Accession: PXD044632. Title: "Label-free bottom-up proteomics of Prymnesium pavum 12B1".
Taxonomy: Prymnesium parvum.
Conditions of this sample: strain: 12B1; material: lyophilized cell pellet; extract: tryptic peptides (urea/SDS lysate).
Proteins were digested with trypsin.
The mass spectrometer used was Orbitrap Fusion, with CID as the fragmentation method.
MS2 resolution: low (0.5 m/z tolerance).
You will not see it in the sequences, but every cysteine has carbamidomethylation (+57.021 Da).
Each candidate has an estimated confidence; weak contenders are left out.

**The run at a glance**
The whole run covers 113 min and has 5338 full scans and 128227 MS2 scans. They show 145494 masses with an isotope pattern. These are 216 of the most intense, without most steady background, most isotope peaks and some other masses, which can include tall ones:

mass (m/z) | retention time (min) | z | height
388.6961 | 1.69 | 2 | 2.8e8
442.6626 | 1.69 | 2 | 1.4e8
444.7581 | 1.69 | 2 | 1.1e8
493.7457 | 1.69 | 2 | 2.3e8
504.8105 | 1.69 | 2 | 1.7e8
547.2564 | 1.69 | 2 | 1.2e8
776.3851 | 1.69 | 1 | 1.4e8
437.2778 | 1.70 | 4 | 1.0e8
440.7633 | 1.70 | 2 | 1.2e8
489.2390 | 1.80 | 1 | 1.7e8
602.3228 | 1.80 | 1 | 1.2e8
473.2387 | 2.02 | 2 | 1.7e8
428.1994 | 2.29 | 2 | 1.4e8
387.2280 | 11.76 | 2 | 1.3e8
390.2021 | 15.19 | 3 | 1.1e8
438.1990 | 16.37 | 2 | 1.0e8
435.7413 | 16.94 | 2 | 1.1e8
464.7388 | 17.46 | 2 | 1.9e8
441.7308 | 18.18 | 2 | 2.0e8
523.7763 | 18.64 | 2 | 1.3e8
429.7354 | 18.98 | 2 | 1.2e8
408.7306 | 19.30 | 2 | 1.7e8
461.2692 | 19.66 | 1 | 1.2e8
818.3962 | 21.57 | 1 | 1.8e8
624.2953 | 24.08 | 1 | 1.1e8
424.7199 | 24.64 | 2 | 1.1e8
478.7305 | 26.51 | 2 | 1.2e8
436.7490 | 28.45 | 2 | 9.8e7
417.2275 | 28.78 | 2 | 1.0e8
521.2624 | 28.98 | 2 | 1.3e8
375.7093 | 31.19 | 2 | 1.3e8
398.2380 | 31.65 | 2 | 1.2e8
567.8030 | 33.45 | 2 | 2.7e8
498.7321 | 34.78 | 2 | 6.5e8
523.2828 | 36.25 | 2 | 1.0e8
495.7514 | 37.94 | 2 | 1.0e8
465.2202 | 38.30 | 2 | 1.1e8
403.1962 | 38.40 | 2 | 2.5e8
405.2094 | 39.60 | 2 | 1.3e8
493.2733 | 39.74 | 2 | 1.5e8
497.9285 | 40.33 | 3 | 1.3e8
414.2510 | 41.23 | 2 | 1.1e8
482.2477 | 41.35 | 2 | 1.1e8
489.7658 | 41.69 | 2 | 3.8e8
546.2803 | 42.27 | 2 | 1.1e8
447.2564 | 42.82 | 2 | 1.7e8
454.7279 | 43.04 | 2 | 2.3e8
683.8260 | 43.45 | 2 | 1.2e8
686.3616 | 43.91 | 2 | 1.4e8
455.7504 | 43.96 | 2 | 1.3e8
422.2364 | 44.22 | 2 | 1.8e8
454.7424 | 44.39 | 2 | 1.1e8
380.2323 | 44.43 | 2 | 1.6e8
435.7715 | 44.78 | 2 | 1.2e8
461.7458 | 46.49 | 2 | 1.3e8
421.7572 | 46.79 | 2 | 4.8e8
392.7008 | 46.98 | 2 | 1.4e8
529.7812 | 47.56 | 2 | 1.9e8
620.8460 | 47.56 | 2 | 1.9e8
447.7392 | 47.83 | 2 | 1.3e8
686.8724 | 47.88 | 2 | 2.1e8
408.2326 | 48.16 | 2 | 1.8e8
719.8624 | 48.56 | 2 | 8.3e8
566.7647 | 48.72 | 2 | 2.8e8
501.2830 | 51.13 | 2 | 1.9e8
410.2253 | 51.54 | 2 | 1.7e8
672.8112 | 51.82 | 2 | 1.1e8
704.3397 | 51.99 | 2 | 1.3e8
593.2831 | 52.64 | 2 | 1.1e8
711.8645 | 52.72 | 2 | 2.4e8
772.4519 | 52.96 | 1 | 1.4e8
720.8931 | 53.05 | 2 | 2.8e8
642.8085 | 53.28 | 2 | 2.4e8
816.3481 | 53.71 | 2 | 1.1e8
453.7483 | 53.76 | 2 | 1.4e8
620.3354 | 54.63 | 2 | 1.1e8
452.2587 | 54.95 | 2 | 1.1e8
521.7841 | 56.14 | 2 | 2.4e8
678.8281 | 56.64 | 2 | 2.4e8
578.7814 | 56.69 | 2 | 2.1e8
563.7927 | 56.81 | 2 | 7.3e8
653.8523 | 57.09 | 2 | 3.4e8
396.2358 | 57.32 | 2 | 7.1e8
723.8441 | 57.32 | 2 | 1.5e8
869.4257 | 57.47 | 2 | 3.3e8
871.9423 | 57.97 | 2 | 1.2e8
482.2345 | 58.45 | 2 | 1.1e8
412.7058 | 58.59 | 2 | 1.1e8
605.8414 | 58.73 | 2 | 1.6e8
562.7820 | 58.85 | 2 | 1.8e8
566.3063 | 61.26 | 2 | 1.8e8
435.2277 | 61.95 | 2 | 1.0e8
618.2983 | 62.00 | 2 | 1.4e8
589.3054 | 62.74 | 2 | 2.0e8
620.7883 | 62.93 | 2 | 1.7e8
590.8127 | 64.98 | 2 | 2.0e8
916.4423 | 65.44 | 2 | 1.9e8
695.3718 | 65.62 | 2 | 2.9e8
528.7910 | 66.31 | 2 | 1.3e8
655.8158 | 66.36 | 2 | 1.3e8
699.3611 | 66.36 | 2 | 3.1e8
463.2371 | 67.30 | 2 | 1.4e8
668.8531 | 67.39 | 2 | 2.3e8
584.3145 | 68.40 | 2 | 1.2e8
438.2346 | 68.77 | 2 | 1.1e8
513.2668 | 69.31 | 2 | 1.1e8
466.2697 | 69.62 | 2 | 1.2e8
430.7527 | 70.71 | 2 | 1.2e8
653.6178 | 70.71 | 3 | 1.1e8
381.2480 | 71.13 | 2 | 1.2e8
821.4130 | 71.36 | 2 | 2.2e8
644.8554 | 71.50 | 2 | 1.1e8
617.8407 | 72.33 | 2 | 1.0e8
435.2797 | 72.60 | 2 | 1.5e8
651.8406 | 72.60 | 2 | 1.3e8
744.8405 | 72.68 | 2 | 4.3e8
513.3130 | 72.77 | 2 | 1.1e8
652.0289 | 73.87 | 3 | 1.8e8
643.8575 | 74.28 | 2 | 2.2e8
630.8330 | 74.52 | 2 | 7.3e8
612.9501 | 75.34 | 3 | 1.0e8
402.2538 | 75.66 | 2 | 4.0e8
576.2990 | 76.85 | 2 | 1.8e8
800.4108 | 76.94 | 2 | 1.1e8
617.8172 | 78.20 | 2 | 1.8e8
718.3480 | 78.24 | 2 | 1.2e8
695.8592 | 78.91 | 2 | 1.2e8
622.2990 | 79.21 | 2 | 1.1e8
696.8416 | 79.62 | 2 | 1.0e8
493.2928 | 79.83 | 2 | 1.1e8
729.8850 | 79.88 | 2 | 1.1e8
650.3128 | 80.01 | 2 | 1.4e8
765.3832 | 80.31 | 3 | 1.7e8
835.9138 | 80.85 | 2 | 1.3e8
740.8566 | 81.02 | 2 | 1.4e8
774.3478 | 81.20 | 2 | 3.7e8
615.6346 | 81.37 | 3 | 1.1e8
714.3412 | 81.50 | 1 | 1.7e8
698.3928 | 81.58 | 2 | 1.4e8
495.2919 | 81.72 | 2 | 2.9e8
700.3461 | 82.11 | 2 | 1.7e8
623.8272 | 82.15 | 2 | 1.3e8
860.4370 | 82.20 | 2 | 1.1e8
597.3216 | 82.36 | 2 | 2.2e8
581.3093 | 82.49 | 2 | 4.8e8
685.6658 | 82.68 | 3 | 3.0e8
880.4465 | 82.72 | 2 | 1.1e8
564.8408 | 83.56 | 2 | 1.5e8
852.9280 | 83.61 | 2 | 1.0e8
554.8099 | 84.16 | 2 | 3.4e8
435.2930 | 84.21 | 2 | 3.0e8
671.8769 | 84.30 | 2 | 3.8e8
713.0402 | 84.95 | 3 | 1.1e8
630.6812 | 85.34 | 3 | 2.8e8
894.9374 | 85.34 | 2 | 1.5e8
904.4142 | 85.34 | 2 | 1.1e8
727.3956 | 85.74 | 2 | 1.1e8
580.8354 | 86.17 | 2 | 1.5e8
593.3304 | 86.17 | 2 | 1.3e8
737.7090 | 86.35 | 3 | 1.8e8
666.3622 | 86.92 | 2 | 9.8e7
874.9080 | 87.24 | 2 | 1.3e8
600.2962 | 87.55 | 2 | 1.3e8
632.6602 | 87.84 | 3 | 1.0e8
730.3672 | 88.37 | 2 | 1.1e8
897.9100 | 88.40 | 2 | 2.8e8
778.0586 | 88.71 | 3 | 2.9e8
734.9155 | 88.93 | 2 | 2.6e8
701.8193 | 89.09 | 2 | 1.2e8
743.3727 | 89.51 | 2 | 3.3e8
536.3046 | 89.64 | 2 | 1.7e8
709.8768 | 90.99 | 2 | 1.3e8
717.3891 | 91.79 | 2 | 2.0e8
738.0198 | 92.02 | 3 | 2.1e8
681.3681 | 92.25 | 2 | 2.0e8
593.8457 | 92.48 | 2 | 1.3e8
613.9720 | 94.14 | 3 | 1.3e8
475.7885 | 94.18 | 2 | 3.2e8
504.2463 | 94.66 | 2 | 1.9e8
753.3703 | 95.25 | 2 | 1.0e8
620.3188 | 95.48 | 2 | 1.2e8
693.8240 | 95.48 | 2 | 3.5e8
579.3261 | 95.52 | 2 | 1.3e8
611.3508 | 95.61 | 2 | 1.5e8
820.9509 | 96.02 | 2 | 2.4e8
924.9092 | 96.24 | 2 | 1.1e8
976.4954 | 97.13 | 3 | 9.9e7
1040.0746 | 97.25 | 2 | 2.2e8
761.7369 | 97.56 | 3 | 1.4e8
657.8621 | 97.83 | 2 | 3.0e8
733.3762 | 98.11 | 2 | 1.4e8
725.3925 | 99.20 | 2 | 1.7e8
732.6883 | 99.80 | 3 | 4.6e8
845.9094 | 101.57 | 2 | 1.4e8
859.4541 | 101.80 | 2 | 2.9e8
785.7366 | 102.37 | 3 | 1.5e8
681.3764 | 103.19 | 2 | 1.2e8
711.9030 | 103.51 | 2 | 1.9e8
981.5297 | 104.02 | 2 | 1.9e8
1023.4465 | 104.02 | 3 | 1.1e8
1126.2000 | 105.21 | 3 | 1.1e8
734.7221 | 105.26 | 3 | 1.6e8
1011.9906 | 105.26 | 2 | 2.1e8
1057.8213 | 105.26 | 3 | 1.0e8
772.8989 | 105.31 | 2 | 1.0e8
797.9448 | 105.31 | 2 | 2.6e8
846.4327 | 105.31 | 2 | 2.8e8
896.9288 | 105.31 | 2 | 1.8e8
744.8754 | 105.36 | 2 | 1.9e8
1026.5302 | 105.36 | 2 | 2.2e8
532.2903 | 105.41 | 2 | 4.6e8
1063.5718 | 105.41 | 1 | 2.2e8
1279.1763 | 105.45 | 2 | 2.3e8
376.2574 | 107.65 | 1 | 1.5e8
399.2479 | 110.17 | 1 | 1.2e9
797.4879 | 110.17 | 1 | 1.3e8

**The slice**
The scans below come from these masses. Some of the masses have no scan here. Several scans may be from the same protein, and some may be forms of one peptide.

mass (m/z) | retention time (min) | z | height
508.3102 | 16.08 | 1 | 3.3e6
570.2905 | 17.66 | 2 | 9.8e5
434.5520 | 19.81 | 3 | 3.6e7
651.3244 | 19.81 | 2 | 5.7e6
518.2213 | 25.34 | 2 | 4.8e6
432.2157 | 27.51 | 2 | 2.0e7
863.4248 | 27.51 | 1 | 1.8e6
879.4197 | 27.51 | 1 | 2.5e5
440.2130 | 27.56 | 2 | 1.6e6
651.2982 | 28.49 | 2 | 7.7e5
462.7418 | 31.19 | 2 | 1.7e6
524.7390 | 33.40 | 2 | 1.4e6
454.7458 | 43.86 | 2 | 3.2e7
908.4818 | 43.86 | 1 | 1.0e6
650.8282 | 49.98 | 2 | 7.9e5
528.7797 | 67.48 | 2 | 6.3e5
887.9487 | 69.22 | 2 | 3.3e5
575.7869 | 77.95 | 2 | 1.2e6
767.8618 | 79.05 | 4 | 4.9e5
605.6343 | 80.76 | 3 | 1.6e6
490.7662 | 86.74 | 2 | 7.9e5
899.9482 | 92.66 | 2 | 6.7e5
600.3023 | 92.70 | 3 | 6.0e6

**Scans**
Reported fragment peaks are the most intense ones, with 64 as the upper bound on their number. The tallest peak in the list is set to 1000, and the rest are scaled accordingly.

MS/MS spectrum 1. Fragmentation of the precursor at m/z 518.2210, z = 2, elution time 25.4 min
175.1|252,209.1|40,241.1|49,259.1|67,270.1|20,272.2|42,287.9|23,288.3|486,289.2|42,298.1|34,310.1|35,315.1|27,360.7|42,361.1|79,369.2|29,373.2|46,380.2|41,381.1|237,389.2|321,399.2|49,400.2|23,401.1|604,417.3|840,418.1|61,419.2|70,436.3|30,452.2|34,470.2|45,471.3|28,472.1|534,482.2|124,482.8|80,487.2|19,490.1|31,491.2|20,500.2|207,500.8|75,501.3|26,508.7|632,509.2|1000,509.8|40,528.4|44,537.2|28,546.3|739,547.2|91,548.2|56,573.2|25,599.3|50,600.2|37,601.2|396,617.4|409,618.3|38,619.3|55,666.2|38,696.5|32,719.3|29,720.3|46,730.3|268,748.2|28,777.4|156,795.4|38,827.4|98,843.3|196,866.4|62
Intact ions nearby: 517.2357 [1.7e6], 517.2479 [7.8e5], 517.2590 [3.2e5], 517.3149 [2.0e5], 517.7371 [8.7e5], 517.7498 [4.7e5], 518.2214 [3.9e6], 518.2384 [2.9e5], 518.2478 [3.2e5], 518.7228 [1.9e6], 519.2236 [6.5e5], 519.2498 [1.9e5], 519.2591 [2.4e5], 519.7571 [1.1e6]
Proposed peptides:
1. EECAEELR [0.99]
From: 60S ribosomal protein L36 (AB1Y20_011122, A0AB34ILQ6)
Assignments:
- y1, 175.1
- b2-H2O, 241.1
- b2, 259.1
- y2, 288.3
- y6++, 389.2
- b3-H2O, 401.1
- y3, 417.3
- y3 13C, 418.1
- b3, 419.2
- b4-H2O, 472.1
- b4, 490.1
- prec-H2O++, 509.2
- y4-H2O, 528.4
- y4, 546.3
- y4 13C, 547.2
- y5-H2O, 599.3
- b5-H2O, 601.2
- y5, 617.4
- y5 13C, 618.3
- b5, 619.3
- b6-H2O, 730.3
- b6, 748.2
- y6, 777.4
- b7-H2O, 843.3

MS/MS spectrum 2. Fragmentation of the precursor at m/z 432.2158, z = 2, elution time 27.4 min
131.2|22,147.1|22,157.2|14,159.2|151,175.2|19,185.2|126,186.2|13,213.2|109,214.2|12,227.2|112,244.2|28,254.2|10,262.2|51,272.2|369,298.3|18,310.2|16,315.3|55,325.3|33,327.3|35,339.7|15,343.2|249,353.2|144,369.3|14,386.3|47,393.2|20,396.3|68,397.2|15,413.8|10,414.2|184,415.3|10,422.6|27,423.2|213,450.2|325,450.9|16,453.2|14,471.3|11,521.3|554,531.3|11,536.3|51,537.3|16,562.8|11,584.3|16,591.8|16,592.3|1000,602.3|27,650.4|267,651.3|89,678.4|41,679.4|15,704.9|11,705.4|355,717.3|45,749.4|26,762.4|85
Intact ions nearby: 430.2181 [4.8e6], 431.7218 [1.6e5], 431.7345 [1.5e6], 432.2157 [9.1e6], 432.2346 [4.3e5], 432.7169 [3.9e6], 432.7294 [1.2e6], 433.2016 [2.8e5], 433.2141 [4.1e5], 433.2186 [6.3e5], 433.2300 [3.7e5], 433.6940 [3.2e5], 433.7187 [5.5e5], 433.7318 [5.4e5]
Proposed peptides:
1. TGLAAGMDK [0.99]
From: 60S ribosomal protein L36 (AB1Y20_011122, A0AB34ILQ6)
Assignments:
- a2, 131.2
- y1, 147.1
- b2, 159.2
- y2, 262.2
- b3, 272.2
- a4, 315.3
- b4-H2O, 325.3
- b4, 343.2
- y7++, 353.2
- a5, 386.3
- b5-H2O, 396.3
- b5-H2O 13C, 397.2
- b5, 414.2
- b5 13C, 415.3
- prec-H2O++, 423.2
- y4, 450.2
- y5, 521.3
- y6, 592.3
- b7, 602.3
- y7, 705.4
- b8, 717.3
- y8, 762.4

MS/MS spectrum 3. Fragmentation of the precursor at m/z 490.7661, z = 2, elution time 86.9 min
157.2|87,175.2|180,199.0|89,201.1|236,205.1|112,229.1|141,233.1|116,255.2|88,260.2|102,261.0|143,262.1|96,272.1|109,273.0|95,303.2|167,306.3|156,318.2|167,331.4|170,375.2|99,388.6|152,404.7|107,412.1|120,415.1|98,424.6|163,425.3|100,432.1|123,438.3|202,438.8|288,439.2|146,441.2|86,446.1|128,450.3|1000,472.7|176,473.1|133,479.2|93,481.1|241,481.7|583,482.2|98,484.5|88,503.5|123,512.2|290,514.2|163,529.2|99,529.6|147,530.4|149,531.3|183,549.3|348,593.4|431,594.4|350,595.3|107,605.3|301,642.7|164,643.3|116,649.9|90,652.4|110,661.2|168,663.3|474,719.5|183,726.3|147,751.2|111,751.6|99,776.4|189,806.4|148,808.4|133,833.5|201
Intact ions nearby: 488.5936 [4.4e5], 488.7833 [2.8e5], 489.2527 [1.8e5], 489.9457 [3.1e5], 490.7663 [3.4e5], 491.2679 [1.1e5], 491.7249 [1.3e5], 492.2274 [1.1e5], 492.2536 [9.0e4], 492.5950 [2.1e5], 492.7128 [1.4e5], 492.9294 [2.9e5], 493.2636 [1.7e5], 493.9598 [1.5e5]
Proposed peptides:
1. FGLNVFQR [0.99]
From: H(+)-exporting diphosphatase (AB1Y20_016671, A0AB34IAJ1)
Assignments:
- y1-H2O, 157.2
- y1, 175.2
- b2, 205.1
- y2, 303.2
- b3, 318.2
- y3, 450.3
- prec-H2O++, 481.7
- b5, 531.3
- y4, 549.3
- y5, 663.3
- y6, 776.4
- b7, 806.4
- y7, 833.5

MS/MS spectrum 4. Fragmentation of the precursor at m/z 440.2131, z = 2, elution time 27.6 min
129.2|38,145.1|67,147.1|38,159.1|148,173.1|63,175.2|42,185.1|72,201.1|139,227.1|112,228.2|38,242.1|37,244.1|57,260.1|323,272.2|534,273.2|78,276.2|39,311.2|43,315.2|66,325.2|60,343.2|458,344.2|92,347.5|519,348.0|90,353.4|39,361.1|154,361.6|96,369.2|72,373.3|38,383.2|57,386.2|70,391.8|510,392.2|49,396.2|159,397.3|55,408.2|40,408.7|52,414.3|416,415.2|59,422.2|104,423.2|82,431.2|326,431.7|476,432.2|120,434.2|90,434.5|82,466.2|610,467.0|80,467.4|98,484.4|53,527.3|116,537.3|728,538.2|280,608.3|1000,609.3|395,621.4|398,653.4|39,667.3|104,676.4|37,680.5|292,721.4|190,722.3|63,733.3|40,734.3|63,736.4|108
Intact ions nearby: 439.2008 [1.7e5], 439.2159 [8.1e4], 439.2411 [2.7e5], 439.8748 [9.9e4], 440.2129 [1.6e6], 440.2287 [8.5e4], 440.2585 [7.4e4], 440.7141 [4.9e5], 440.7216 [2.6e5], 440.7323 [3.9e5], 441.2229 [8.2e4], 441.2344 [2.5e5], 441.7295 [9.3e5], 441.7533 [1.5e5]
Relative to scan 2, the neutral mass is about 15.99 Da heavier. Shared peaks include that scan's b2, b3, b4, b5 and y1. Moved by the same mass: that scan's b8 to 733.3, y4 to 466.2, y5 to 537.3, y6 to 608.3, y7 to 721.4.
Proposed peptides:
1. TGLAAGM[+15.9949]DK [0.99]
From: 60S ribosomal protein L36 (AB1Y20_011122, A0AB34ILQ6)
Assignments:
- y1, 147.1
- b2, 159.1
- b3, 272.2
- a4, 315.2
- b4-H2O, 325.2
- b4, 343.2
- y7++, 361.1
- y3-NH3, 392.2
- b5-H2O, 396.2
- b5-H2O 13C, 397.3
- b5, 414.3
- b5 13C, 415.2
- prec-H2O++, 431.2
- y4, 466.2
- y5, 537.3
- y5 13C, 538.2
- y6, 608.3
- y6 13C, 609.3
- y7, 721.4
- y7 13C, 722.3
- b8, 733.3

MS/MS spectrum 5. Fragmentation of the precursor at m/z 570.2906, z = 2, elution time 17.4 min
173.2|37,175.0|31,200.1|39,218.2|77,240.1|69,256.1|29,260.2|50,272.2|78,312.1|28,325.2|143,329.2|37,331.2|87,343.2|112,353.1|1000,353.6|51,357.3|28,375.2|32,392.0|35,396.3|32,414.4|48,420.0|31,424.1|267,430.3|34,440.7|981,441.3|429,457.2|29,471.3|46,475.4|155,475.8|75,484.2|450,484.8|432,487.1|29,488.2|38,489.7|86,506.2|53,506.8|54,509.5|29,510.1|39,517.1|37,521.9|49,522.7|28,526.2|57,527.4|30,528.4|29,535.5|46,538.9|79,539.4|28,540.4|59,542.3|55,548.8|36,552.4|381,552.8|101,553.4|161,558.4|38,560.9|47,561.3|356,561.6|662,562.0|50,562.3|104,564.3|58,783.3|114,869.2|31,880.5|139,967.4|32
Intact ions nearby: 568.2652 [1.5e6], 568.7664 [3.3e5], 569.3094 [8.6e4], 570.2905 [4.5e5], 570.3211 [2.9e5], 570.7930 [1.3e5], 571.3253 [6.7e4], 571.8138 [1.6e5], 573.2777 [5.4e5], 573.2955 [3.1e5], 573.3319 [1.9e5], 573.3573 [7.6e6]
Proposed peptides:
1. TASPPAGSGAAPR [0.99]
From: H(+)-exporting diphosphatase (AB1Y20_016671, A0AB34IAJ1)
Assignments:
- b2, 173.2
- y1, 175.0
- b3, 260.2
- y2, 272.2
- y3-H2O, 325.2
- a4, 329.2
- y3, 343.2
- b4, 357.3
- y4-H2O, 396.3
- y4, 414.4
- y10++, 440.7
- y5, 471.3
- y11-H2O++, 475.4
- y11++, 484.2
- y6-H2O, 540.4
- y6, 558.4
- prec-H2O++, 561.6
- b7-H2O, 564.3
- y9, 783.3
- y10, 880.5
- y11, 967.4

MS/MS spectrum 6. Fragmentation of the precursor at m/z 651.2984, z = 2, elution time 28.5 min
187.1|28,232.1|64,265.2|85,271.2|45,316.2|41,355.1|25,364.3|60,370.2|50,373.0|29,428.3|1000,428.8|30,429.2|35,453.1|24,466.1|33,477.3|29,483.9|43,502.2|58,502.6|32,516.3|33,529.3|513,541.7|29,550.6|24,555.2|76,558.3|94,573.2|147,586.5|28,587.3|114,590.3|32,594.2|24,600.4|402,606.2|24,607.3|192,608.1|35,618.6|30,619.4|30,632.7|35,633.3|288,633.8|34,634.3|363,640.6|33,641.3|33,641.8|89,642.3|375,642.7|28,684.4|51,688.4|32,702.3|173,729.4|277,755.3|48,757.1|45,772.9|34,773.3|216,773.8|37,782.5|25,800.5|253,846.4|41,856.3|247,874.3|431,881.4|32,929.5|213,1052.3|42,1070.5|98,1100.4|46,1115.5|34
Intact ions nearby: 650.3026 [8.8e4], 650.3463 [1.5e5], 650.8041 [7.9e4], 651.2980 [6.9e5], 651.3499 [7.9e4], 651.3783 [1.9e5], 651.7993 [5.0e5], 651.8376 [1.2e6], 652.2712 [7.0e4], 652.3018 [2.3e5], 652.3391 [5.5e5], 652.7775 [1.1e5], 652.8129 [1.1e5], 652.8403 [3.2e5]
Proposed peptides:
1. GEGEEAEATPVGR [0.99]
From: Telomeric repeat-binding factor 2-interacting protein 1 (AB1Y20_004178, A0AB34J9H6)
Assignments:
- b2, 187.1
- y2, 232.1
- b4-H2O, 355.1
- b4, 373.0
- y4, 428.3
- b5, 502.2
- y5, 529.3
- b6-H2O, 555.2
- y11++, 558.3
- b6, 573.2
- y6, 600.4
- prec-H2O++, 642.3
- b7, 702.3
- y7, 729.4
- b8-H2O, 755.3
- b8, 773.3
- y8, 800.5
- a9, 846.4
- b9-H2O, 856.3
- b9, 874.3
- y9, 929.5
- b11, 1070.5
- y11, 1115.5

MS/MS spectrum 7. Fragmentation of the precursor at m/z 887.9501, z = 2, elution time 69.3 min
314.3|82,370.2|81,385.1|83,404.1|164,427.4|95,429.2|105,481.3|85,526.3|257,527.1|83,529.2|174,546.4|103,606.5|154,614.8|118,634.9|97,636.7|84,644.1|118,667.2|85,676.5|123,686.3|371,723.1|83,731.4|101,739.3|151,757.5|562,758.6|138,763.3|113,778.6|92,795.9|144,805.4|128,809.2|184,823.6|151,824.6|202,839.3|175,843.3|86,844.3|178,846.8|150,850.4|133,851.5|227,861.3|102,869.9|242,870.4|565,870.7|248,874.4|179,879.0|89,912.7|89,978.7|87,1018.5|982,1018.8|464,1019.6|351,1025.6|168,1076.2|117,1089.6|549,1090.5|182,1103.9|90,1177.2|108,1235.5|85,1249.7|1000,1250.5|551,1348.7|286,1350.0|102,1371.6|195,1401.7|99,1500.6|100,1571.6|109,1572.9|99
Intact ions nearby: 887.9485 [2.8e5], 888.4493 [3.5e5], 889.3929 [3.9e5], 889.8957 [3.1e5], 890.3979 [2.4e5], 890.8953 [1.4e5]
Proposed peptides:
1. LALEVCAPASSASTAAAGK [0.99]
From: Telomeric repeat-binding factor 2-interacting protein 1 (AB1Y20_004178, A0AB34J9H6)
Assignments:
- b4, 427.4
- b5, 526.3
- b5 13C, 527.1
- y8, 676.5
- b6, 686.3
- b7-H2O or y16++, 739.3
- b7, 757.5
- b7 13C, 758.6
- y9, 763.3
- y17++, 795.9
- y10, 850.4
- prec-H2O++, 879.0
- y12, 1018.5
- y13, 1089.6
- y13 13C, 1090.5
- y14, 1249.7
- y14 13C, 1250.5
- y15, 1348.7
- y17-H2O, 1572.9

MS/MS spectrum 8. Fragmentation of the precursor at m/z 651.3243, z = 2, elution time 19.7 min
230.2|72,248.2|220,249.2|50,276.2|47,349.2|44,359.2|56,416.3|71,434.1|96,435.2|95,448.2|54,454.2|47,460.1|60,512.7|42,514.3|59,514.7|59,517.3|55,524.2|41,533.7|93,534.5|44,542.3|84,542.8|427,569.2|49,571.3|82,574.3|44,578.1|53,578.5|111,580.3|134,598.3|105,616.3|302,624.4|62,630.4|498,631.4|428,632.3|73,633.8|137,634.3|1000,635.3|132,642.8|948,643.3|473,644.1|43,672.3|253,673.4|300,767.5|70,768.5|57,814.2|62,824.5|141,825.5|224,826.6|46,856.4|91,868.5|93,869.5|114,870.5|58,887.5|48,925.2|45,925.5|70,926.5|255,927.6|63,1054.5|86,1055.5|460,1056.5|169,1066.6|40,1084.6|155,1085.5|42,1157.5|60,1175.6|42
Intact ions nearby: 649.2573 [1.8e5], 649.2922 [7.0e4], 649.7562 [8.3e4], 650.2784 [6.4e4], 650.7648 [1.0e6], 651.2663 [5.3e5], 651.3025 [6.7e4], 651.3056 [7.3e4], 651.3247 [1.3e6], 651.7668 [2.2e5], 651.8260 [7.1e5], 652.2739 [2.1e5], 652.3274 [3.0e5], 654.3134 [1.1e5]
Proposed peptides:
1. FAGTTGHPVGETK [0.99]
From: 60S ribosomal protein L36 (AB1Y20_011122, A0AB34ILQ6)
Assignments:
- y2-H2O, 230.2
- y2 or a3, 248.2
- b3, 276.2
- a4, 349.2
- y4-H2O, 416.3
- y4, 434.1
- b6-H2O, 517.3
- y11++, 542.3
- y6, 630.4
- prec-H2O++, 642.8
- b7, 672.3
- y7, 767.5
- y8, 824.5
- b9, 868.5
- b11, 1054.5
- y11-NH3, 1066.6

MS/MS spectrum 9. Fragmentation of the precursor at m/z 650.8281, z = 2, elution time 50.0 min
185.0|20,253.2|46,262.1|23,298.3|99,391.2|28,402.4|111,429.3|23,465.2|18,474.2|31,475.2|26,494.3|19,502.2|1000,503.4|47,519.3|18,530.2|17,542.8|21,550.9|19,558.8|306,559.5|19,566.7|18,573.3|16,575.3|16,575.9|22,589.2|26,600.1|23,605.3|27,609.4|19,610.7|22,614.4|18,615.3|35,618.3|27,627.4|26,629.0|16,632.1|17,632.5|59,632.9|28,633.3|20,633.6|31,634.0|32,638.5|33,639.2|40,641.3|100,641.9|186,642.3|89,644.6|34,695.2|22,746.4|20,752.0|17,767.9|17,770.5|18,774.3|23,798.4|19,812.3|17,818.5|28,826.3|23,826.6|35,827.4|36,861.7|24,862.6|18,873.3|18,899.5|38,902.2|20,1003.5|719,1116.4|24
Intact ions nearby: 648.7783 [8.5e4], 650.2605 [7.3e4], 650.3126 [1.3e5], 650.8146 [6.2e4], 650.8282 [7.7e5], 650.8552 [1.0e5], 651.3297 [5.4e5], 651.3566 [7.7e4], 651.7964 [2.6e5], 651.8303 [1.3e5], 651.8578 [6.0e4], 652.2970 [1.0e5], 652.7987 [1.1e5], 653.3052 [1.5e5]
Proposed peptides:
1. ALLPCQDTPSAK [0.99]
From: Peptidase M1 leukotriene A4 hydrolase/aminopeptidase C-terminal domain-containing protein (AB1Y20_018001, A0AB34JNL5)
Assignments:
- b3, 298.3
- y4, 402.4
- y9++, 502.2
- y5, 503.4
- y10++, 558.8
- prec-H2O++, 641.9
- b8, 899.5
- y9, 1003.5

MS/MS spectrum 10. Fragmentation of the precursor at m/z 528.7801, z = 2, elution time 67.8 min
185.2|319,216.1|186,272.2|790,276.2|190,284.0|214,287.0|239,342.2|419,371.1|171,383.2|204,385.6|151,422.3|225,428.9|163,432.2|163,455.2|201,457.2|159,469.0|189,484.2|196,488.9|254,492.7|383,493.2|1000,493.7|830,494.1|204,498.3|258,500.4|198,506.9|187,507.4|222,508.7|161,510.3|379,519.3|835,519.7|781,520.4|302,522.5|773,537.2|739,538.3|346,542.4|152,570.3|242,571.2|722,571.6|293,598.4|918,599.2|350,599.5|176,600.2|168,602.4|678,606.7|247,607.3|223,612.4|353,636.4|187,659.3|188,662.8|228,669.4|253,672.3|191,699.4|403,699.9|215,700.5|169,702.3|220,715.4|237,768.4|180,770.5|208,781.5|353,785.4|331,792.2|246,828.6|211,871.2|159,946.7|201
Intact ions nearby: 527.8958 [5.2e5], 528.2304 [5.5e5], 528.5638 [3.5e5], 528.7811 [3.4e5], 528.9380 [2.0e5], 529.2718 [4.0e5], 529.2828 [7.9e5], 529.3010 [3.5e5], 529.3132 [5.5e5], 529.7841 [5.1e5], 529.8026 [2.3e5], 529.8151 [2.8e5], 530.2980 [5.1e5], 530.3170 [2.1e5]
Proposed peptides:
1. TNAAQWLPR [0.99]
From: H(+)-exporting diphosphatase (AB1Y20_016671, A0AB34IAJ1)
Assignments:
- b2, 216.1
- y2, 272.2
- b3, 287.0
- prec-H2O++, 519.7
- y4, 571.2
- b6, 672.3
- y5, 699.4
- b7-NH3, 768.4
- y6, 770.5
- b7, 785.4

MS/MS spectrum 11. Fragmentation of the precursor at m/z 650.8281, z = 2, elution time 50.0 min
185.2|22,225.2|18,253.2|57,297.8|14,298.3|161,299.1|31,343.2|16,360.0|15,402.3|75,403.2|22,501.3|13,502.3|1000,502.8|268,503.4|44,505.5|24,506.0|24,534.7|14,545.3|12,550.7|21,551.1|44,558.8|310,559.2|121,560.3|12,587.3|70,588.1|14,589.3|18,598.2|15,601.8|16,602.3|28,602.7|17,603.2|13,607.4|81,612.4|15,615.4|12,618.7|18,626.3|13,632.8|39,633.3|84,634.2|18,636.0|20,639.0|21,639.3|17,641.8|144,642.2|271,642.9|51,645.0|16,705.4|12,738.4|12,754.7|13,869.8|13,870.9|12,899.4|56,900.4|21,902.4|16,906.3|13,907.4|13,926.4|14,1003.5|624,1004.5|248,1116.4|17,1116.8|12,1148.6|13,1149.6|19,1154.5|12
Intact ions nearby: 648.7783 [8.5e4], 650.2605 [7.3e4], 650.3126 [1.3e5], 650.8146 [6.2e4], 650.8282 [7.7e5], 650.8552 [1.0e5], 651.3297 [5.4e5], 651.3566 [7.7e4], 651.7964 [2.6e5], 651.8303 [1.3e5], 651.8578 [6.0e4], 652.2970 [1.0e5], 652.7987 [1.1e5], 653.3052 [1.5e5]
The same precursor as scan 9 and at about the same time. Shared peaks include that scan's b3, b8, y4, y9, y9++ and y10++.
Proposed peptides:
1. ALLPCQDTPSAK [0.99]
From: Peptidase M1 leukotriene A4 hydrolase/aminopeptidase C-terminal domain-containing protein (AB1Y20_018001, A0AB34JNL5)
Assignments:
- b2, 185.2
- b3, 298.3
- y4, 402.3
- y4 13C, 403.2
- y9++, 502.3
- y10++, 558.8
- prec-H2O++, 641.8
- b8, 899.4
- b8 13C, 900.4
- y9, 1003.5
- y9 13C, 1004.5

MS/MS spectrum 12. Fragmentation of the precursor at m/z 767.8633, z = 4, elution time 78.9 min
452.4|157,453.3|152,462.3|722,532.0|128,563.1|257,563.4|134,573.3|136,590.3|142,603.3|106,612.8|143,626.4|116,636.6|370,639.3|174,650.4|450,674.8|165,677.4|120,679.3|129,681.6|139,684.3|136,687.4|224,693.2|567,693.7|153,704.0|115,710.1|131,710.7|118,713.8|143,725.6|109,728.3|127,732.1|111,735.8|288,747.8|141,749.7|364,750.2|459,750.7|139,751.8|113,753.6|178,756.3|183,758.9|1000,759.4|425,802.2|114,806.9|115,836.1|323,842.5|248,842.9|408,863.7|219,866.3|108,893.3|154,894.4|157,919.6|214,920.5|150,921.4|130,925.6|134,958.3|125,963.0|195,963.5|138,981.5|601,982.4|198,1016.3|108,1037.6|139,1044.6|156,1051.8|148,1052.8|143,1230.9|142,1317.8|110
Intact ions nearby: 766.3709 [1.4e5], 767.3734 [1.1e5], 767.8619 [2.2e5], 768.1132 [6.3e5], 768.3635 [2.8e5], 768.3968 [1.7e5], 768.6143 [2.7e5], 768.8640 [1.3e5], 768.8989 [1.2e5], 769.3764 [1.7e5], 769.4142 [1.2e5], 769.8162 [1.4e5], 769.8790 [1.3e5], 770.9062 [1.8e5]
Proposed peptides:
1. IKPDLLDGHSQTSYQPSGYSEDSTPFAK [0.90]
From: H(+)-exporting diphosphatase (AB1Y20_016671, A0AB34IAJ1)
Assignments:
- y4, 462.3
- y5, 563.4
- y6, 650.4
- y21+++, 758.9
- b23+++, 836.1
- b15++, 842.9
- y8, 894.4
- b17-H2O++, 925.6
- b18++, 963.0
- y9, 981.5
- y9 13C, 982.4
- b19++, 1044.6

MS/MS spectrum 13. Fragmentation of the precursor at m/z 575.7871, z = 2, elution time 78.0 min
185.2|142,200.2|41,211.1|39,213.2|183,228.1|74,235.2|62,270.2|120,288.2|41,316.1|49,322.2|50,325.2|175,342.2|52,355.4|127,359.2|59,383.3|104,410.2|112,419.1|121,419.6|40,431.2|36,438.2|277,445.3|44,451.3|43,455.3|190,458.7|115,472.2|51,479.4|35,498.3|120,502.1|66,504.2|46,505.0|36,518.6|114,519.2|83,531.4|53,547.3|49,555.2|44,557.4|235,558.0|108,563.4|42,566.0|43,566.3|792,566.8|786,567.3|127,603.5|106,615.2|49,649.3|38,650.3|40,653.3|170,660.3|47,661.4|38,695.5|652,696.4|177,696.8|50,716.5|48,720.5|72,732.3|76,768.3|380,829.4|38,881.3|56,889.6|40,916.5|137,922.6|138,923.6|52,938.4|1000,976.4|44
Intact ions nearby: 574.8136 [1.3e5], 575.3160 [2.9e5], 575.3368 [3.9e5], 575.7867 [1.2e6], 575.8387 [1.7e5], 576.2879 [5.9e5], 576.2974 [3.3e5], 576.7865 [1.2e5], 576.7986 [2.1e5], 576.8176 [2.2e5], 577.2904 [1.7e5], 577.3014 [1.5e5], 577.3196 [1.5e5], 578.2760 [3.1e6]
Proposed peptides:
1. LVGLDSDEFR [0.99]
From: Cilia- and flagella-associated protein 61 N-terminal domain-containing protein (AB1Y20_016608, A0AB34IAG7)
Assignments:
- a2, 185.2
- b2, 213.2
- b3, 270.2
- y2, 322.2
- a4, 355.4
- b4, 383.3
- y3, 451.3
- b5, 498.3
- y9++, 519.2
- a6, 557.4
- y4, 566.3
- prec-H2O++, 566.8
- y5, 653.3
- y6, 768.3
- b8, 829.4
- y7, 881.3
- y8, 938.4
- b9, 976.4

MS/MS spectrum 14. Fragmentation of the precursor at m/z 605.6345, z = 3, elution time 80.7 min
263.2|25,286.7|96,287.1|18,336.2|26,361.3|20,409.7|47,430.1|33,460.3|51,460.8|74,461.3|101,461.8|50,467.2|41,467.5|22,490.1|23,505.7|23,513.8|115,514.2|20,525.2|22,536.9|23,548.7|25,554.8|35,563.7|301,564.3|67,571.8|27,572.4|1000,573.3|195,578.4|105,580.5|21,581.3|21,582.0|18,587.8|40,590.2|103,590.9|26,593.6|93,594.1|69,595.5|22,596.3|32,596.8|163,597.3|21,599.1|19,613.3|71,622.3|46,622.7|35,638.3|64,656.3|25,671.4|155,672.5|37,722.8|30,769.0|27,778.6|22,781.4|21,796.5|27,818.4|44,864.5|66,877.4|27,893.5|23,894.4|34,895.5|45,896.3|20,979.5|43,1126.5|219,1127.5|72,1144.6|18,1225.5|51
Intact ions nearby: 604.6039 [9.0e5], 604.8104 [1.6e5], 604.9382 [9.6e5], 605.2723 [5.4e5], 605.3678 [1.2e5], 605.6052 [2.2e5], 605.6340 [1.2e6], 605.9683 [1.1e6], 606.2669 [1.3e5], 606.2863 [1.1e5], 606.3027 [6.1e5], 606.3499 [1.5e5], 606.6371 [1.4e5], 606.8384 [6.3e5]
Proposed peptides:
1. EYLHLPEDM[+15.9949]VPNTLK [0.99]
From: Plectin/eS10 N-terminal domain-containing protein (AB1Y20_018847, A0AB34JRI6)
Assignments:
- y5++, 286.7
- y3, 361.3
- y7++, 409.7
- y8++, 467.2
- b4-H2O, 525.2
- b9-H2O++, 563.7
- y5, 572.4
- y5 13C, 573.3
- y10++, 580.5
- b10++, 622.3
- b5-H2O, 638.3
- b5, 656.3
- y6, 671.4
- y6 13C, 672.5
- b13++, 778.6
- y7, 818.4
- b9-H2O, 1126.5
- b9-H2O 13C, 1127.5
- b9, 1144.6

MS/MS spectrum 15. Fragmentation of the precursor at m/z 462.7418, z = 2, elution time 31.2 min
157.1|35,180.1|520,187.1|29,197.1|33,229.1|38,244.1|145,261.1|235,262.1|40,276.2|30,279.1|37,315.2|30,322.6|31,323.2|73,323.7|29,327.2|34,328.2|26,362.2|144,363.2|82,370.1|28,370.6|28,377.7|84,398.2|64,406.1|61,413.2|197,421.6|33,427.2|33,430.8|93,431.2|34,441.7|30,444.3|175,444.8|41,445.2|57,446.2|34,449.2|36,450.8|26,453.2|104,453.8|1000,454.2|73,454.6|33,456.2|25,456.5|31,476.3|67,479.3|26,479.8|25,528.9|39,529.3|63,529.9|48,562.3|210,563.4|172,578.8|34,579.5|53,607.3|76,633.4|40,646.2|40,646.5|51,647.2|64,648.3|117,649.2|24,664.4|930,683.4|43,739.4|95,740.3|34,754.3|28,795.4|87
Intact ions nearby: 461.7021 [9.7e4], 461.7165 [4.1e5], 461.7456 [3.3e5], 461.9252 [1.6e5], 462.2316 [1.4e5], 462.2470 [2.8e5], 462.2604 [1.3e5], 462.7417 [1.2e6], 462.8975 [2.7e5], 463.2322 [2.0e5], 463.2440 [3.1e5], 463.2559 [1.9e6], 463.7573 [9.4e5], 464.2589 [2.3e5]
Proposed peptides:
1. LM[+15.9949]TSLTSR [0.99]
From: Plectin/eS10 N-terminal domain-containing protein (AB1Y20_018847, A0AB34JRI6)
Assignments:
- y1-H2O, 157.1
- y2-H2O or b2-NH3, 244.1
- b2, 261.1
- b3, 362.2
- y3, 363.2
- b4-H2O, 431.2
- b4, 449.2
- prec-H2O++, 453.8
- y4, 476.3
- b5, 562.3
- y5, 563.4
- y6, 664.4

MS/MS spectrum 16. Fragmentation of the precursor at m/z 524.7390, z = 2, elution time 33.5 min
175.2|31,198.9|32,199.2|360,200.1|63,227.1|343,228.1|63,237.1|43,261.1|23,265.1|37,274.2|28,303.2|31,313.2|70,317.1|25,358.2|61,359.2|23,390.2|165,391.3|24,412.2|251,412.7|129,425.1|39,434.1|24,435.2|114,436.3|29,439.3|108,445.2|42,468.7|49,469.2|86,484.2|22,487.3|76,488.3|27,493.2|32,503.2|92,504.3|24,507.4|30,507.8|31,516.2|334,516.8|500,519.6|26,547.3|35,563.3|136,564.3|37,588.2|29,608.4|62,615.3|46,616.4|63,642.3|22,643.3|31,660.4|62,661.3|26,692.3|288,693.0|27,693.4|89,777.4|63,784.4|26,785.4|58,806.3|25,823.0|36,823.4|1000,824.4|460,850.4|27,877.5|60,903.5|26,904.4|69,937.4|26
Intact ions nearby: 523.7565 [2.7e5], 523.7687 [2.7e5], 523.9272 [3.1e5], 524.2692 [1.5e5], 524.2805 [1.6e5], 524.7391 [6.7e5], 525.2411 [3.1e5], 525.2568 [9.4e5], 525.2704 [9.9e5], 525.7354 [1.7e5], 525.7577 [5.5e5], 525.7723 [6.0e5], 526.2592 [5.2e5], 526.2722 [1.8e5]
Proposed peptides: unidentified

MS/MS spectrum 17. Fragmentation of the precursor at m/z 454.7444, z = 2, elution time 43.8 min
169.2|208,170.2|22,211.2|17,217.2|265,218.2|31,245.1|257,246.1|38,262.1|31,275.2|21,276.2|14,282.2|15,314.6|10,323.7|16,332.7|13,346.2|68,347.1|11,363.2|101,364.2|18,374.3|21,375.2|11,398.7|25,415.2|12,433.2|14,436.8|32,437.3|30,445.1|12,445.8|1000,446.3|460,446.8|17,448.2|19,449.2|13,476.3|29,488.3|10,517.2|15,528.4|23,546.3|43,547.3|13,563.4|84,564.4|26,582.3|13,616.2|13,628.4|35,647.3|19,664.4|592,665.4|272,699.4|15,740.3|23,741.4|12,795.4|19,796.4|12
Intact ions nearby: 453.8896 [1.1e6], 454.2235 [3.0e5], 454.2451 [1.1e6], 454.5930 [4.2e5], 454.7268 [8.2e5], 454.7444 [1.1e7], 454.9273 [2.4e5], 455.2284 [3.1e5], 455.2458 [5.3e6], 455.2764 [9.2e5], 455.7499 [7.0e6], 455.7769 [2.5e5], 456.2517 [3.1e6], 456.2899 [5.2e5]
Against scan 15, this peptide measures about 15.99 Da lighter. The peaks in common include that scan's y3, y4, y5 and y6. Shifted by that mass: scan 15's b2 to 245.1.
Proposed peptides:
1. LMTSLTSR [0.99]
From: Plectin/eS10 N-terminal domain-containing protein (AB1Y20_018847, A0AB34JRI6)
Assignments:
- a2, 217.2
- b2, 245.1
- y2, 262.1
- y3, 363.2
- y3 13C, 364.2
- prec-H2O++, 445.8
- y4, 476.3
- b5-H2O, 528.4
- y5, 563.4
- y5 13C, 564.4
- y6, 664.4
- y6 13C, 665.4

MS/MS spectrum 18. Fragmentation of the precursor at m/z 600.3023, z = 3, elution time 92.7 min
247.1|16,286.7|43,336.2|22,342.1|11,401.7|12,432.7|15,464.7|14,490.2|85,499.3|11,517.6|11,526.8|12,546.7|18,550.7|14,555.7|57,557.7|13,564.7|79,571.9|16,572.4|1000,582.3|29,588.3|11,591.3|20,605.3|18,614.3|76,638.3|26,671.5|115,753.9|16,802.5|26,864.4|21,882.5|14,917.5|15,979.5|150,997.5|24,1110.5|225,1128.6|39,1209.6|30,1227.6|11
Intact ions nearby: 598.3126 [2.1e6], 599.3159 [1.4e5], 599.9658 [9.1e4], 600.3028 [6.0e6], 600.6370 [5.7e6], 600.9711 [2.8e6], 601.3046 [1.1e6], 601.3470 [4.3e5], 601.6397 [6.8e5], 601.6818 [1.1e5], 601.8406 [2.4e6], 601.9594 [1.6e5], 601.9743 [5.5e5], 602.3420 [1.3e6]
Against scan 14, the neutral mass is about 16.00 Da lighter. Recurring here: that scan's y5, y5++ and y6. Moved by the same mass, divided by the ion's charge: scan 14's b9 to 1128.6, b10++ to 614.3, y7 to 802.5.
Proposed peptides:
1. EYLHLPEDMVPNTLK [0.90]
From: Plectin/eS10 N-terminal domain-containing protein (AB1Y20_018847, A0AB34JRI6)
Assignments:
- y5++, 286.7
- y6++, 336.2
- b8-H2O++, 490.2
- b9-H2O++, 555.7
- b9++, 564.7
- y5, 572.4
- b10++, 614.3
- b5-H2O, 638.3
- y6, 671.5
- y7, 802.5
- b7-H2O, 864.4
- b7, 882.5
- y8, 917.5
- b8-H2O, 979.5
- b8, 997.5
- b9-H2O, 1110.5
- b9, 1128.6
- b10-H2O, 1209.6
- b10, 1227.6

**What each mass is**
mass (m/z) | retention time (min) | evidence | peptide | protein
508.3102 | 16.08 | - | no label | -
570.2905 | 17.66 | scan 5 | TASPPAGSGAAPR | H(+)-exporting diphosphatase (A0AB34IAJ1)
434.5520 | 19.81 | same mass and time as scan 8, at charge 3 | FAGTTGHPVGETK | 60S ribosomal protein L36 (A0AB34ILQ6)
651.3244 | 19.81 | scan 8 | FAGTTGHPVGETK | 60S ribosomal protein L36 (A0AB34ILQ6)
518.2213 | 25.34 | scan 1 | EECAEELR | 60S ribosomal protein L36 (A0AB34ILQ6)
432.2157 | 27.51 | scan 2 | TGLAAGMDK | 60S ribosomal protein L36 (A0AB34ILQ6)
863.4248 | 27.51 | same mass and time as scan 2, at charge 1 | TGLAAGMDK | 60S ribosomal protein L36 (A0AB34ILQ6)
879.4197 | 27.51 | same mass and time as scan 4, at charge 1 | TGLAAGM[+15.9949]DK | 60S ribosomal protein L36 (A0AB34ILQ6)
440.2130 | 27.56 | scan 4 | TGLAAGM[+15.9949]DK | 60S ribosomal protein L36 (A0AB34ILQ6)
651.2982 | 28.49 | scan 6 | GEGEEAEATPVGR | Telomeric repeat-binding factor 2-interacting protein 1 (A0AB34J9H6)
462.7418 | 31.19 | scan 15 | LM[+15.9949]TSLTSR | Plectin/eS10 N-terminal domain-containing protein (A0AB34JRI6)
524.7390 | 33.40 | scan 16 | no label | -
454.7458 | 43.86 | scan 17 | LMTSLTSR | Plectin/eS10 N-terminal domain-containing protein (A0AB34JRI6)
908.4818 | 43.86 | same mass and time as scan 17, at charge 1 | LMTSLTSR | Plectin/eS10 N-terminal domain-containing protein (A0AB34JRI6)
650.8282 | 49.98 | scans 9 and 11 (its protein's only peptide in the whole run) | ALLPCQDTPSAK | Peptidase M1 leukotriene A4 hydrolase/aminopeptidase C-terminal domain-containing protein (A0AB34JNL5) (rests on one peptide)
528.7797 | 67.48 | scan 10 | TNAAQWLPR | H(+)-exporting diphosphatase (A0AB34IAJ1)
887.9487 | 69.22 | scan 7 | LALEVCAPASSASTAAAGK | Telomeric repeat-binding factor 2-interacting protein 1 (A0AB34J9H6)
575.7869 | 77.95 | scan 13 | LVGLDSDEFR | Cilia- and flagella-associated protein 61 N-terminal domain-containing protein (A0AB34IAG7)
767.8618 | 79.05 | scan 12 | IKPDLLDGHSQTSYQPSGYSEDSTPFAK | H(+)-exporting diphosphatase (A0AB34IAJ1)
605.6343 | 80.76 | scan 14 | EYLHLPEDM[+15.9949]VPNTLK | Plectin/eS10 N-terminal domain-containing protein (A0AB34JRI6)
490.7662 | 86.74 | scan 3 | FGLNVFQR | H(+)-exporting diphosphatase (A0AB34IAJ1)
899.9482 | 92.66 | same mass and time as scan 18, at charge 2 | EYLHLPEDMVPNTLK | Plectin/eS10 N-terminal domain-containing protein (A0AB34JRI6)
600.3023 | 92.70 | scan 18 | EYLHLPEDMVPNTLK | Plectin/eS10 N-terminal domain-containing protein (A0AB34JRI6)

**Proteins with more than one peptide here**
- Scans 1, 2, 4 and 8: 3 peptides of 60S ribosomal protein L36 (AB1Y20_011122, A0AB34ILQ6). These scans cover residues 7-28 and 125-132 of its 137 residues.
- Scans 3, 5, 10 and 12: 4 peptides of H(+)-exporting diphosphatase (AB1Y20_016671, A0AB34IAJ1). These scans cover residues 166-173, 214-241 and 510-531 of its 544 residues.
- Scans 6 and 7: 2 peptides of Telomeric repeat-binding factor 2-interacting protein 1 (AB1Y20_004178, A0AB34J9H6). These scans cover residues 193-211 and 232-244 of its 310 residues.
- Scans 14, 15, 17 and 18: 2 peptides of Plectin/eS10 N-terminal domain-containing protein (AB1Y20_018847, A0AB34JRI6). These scans cover residues 46-53 and 79-93 of its 150 residues.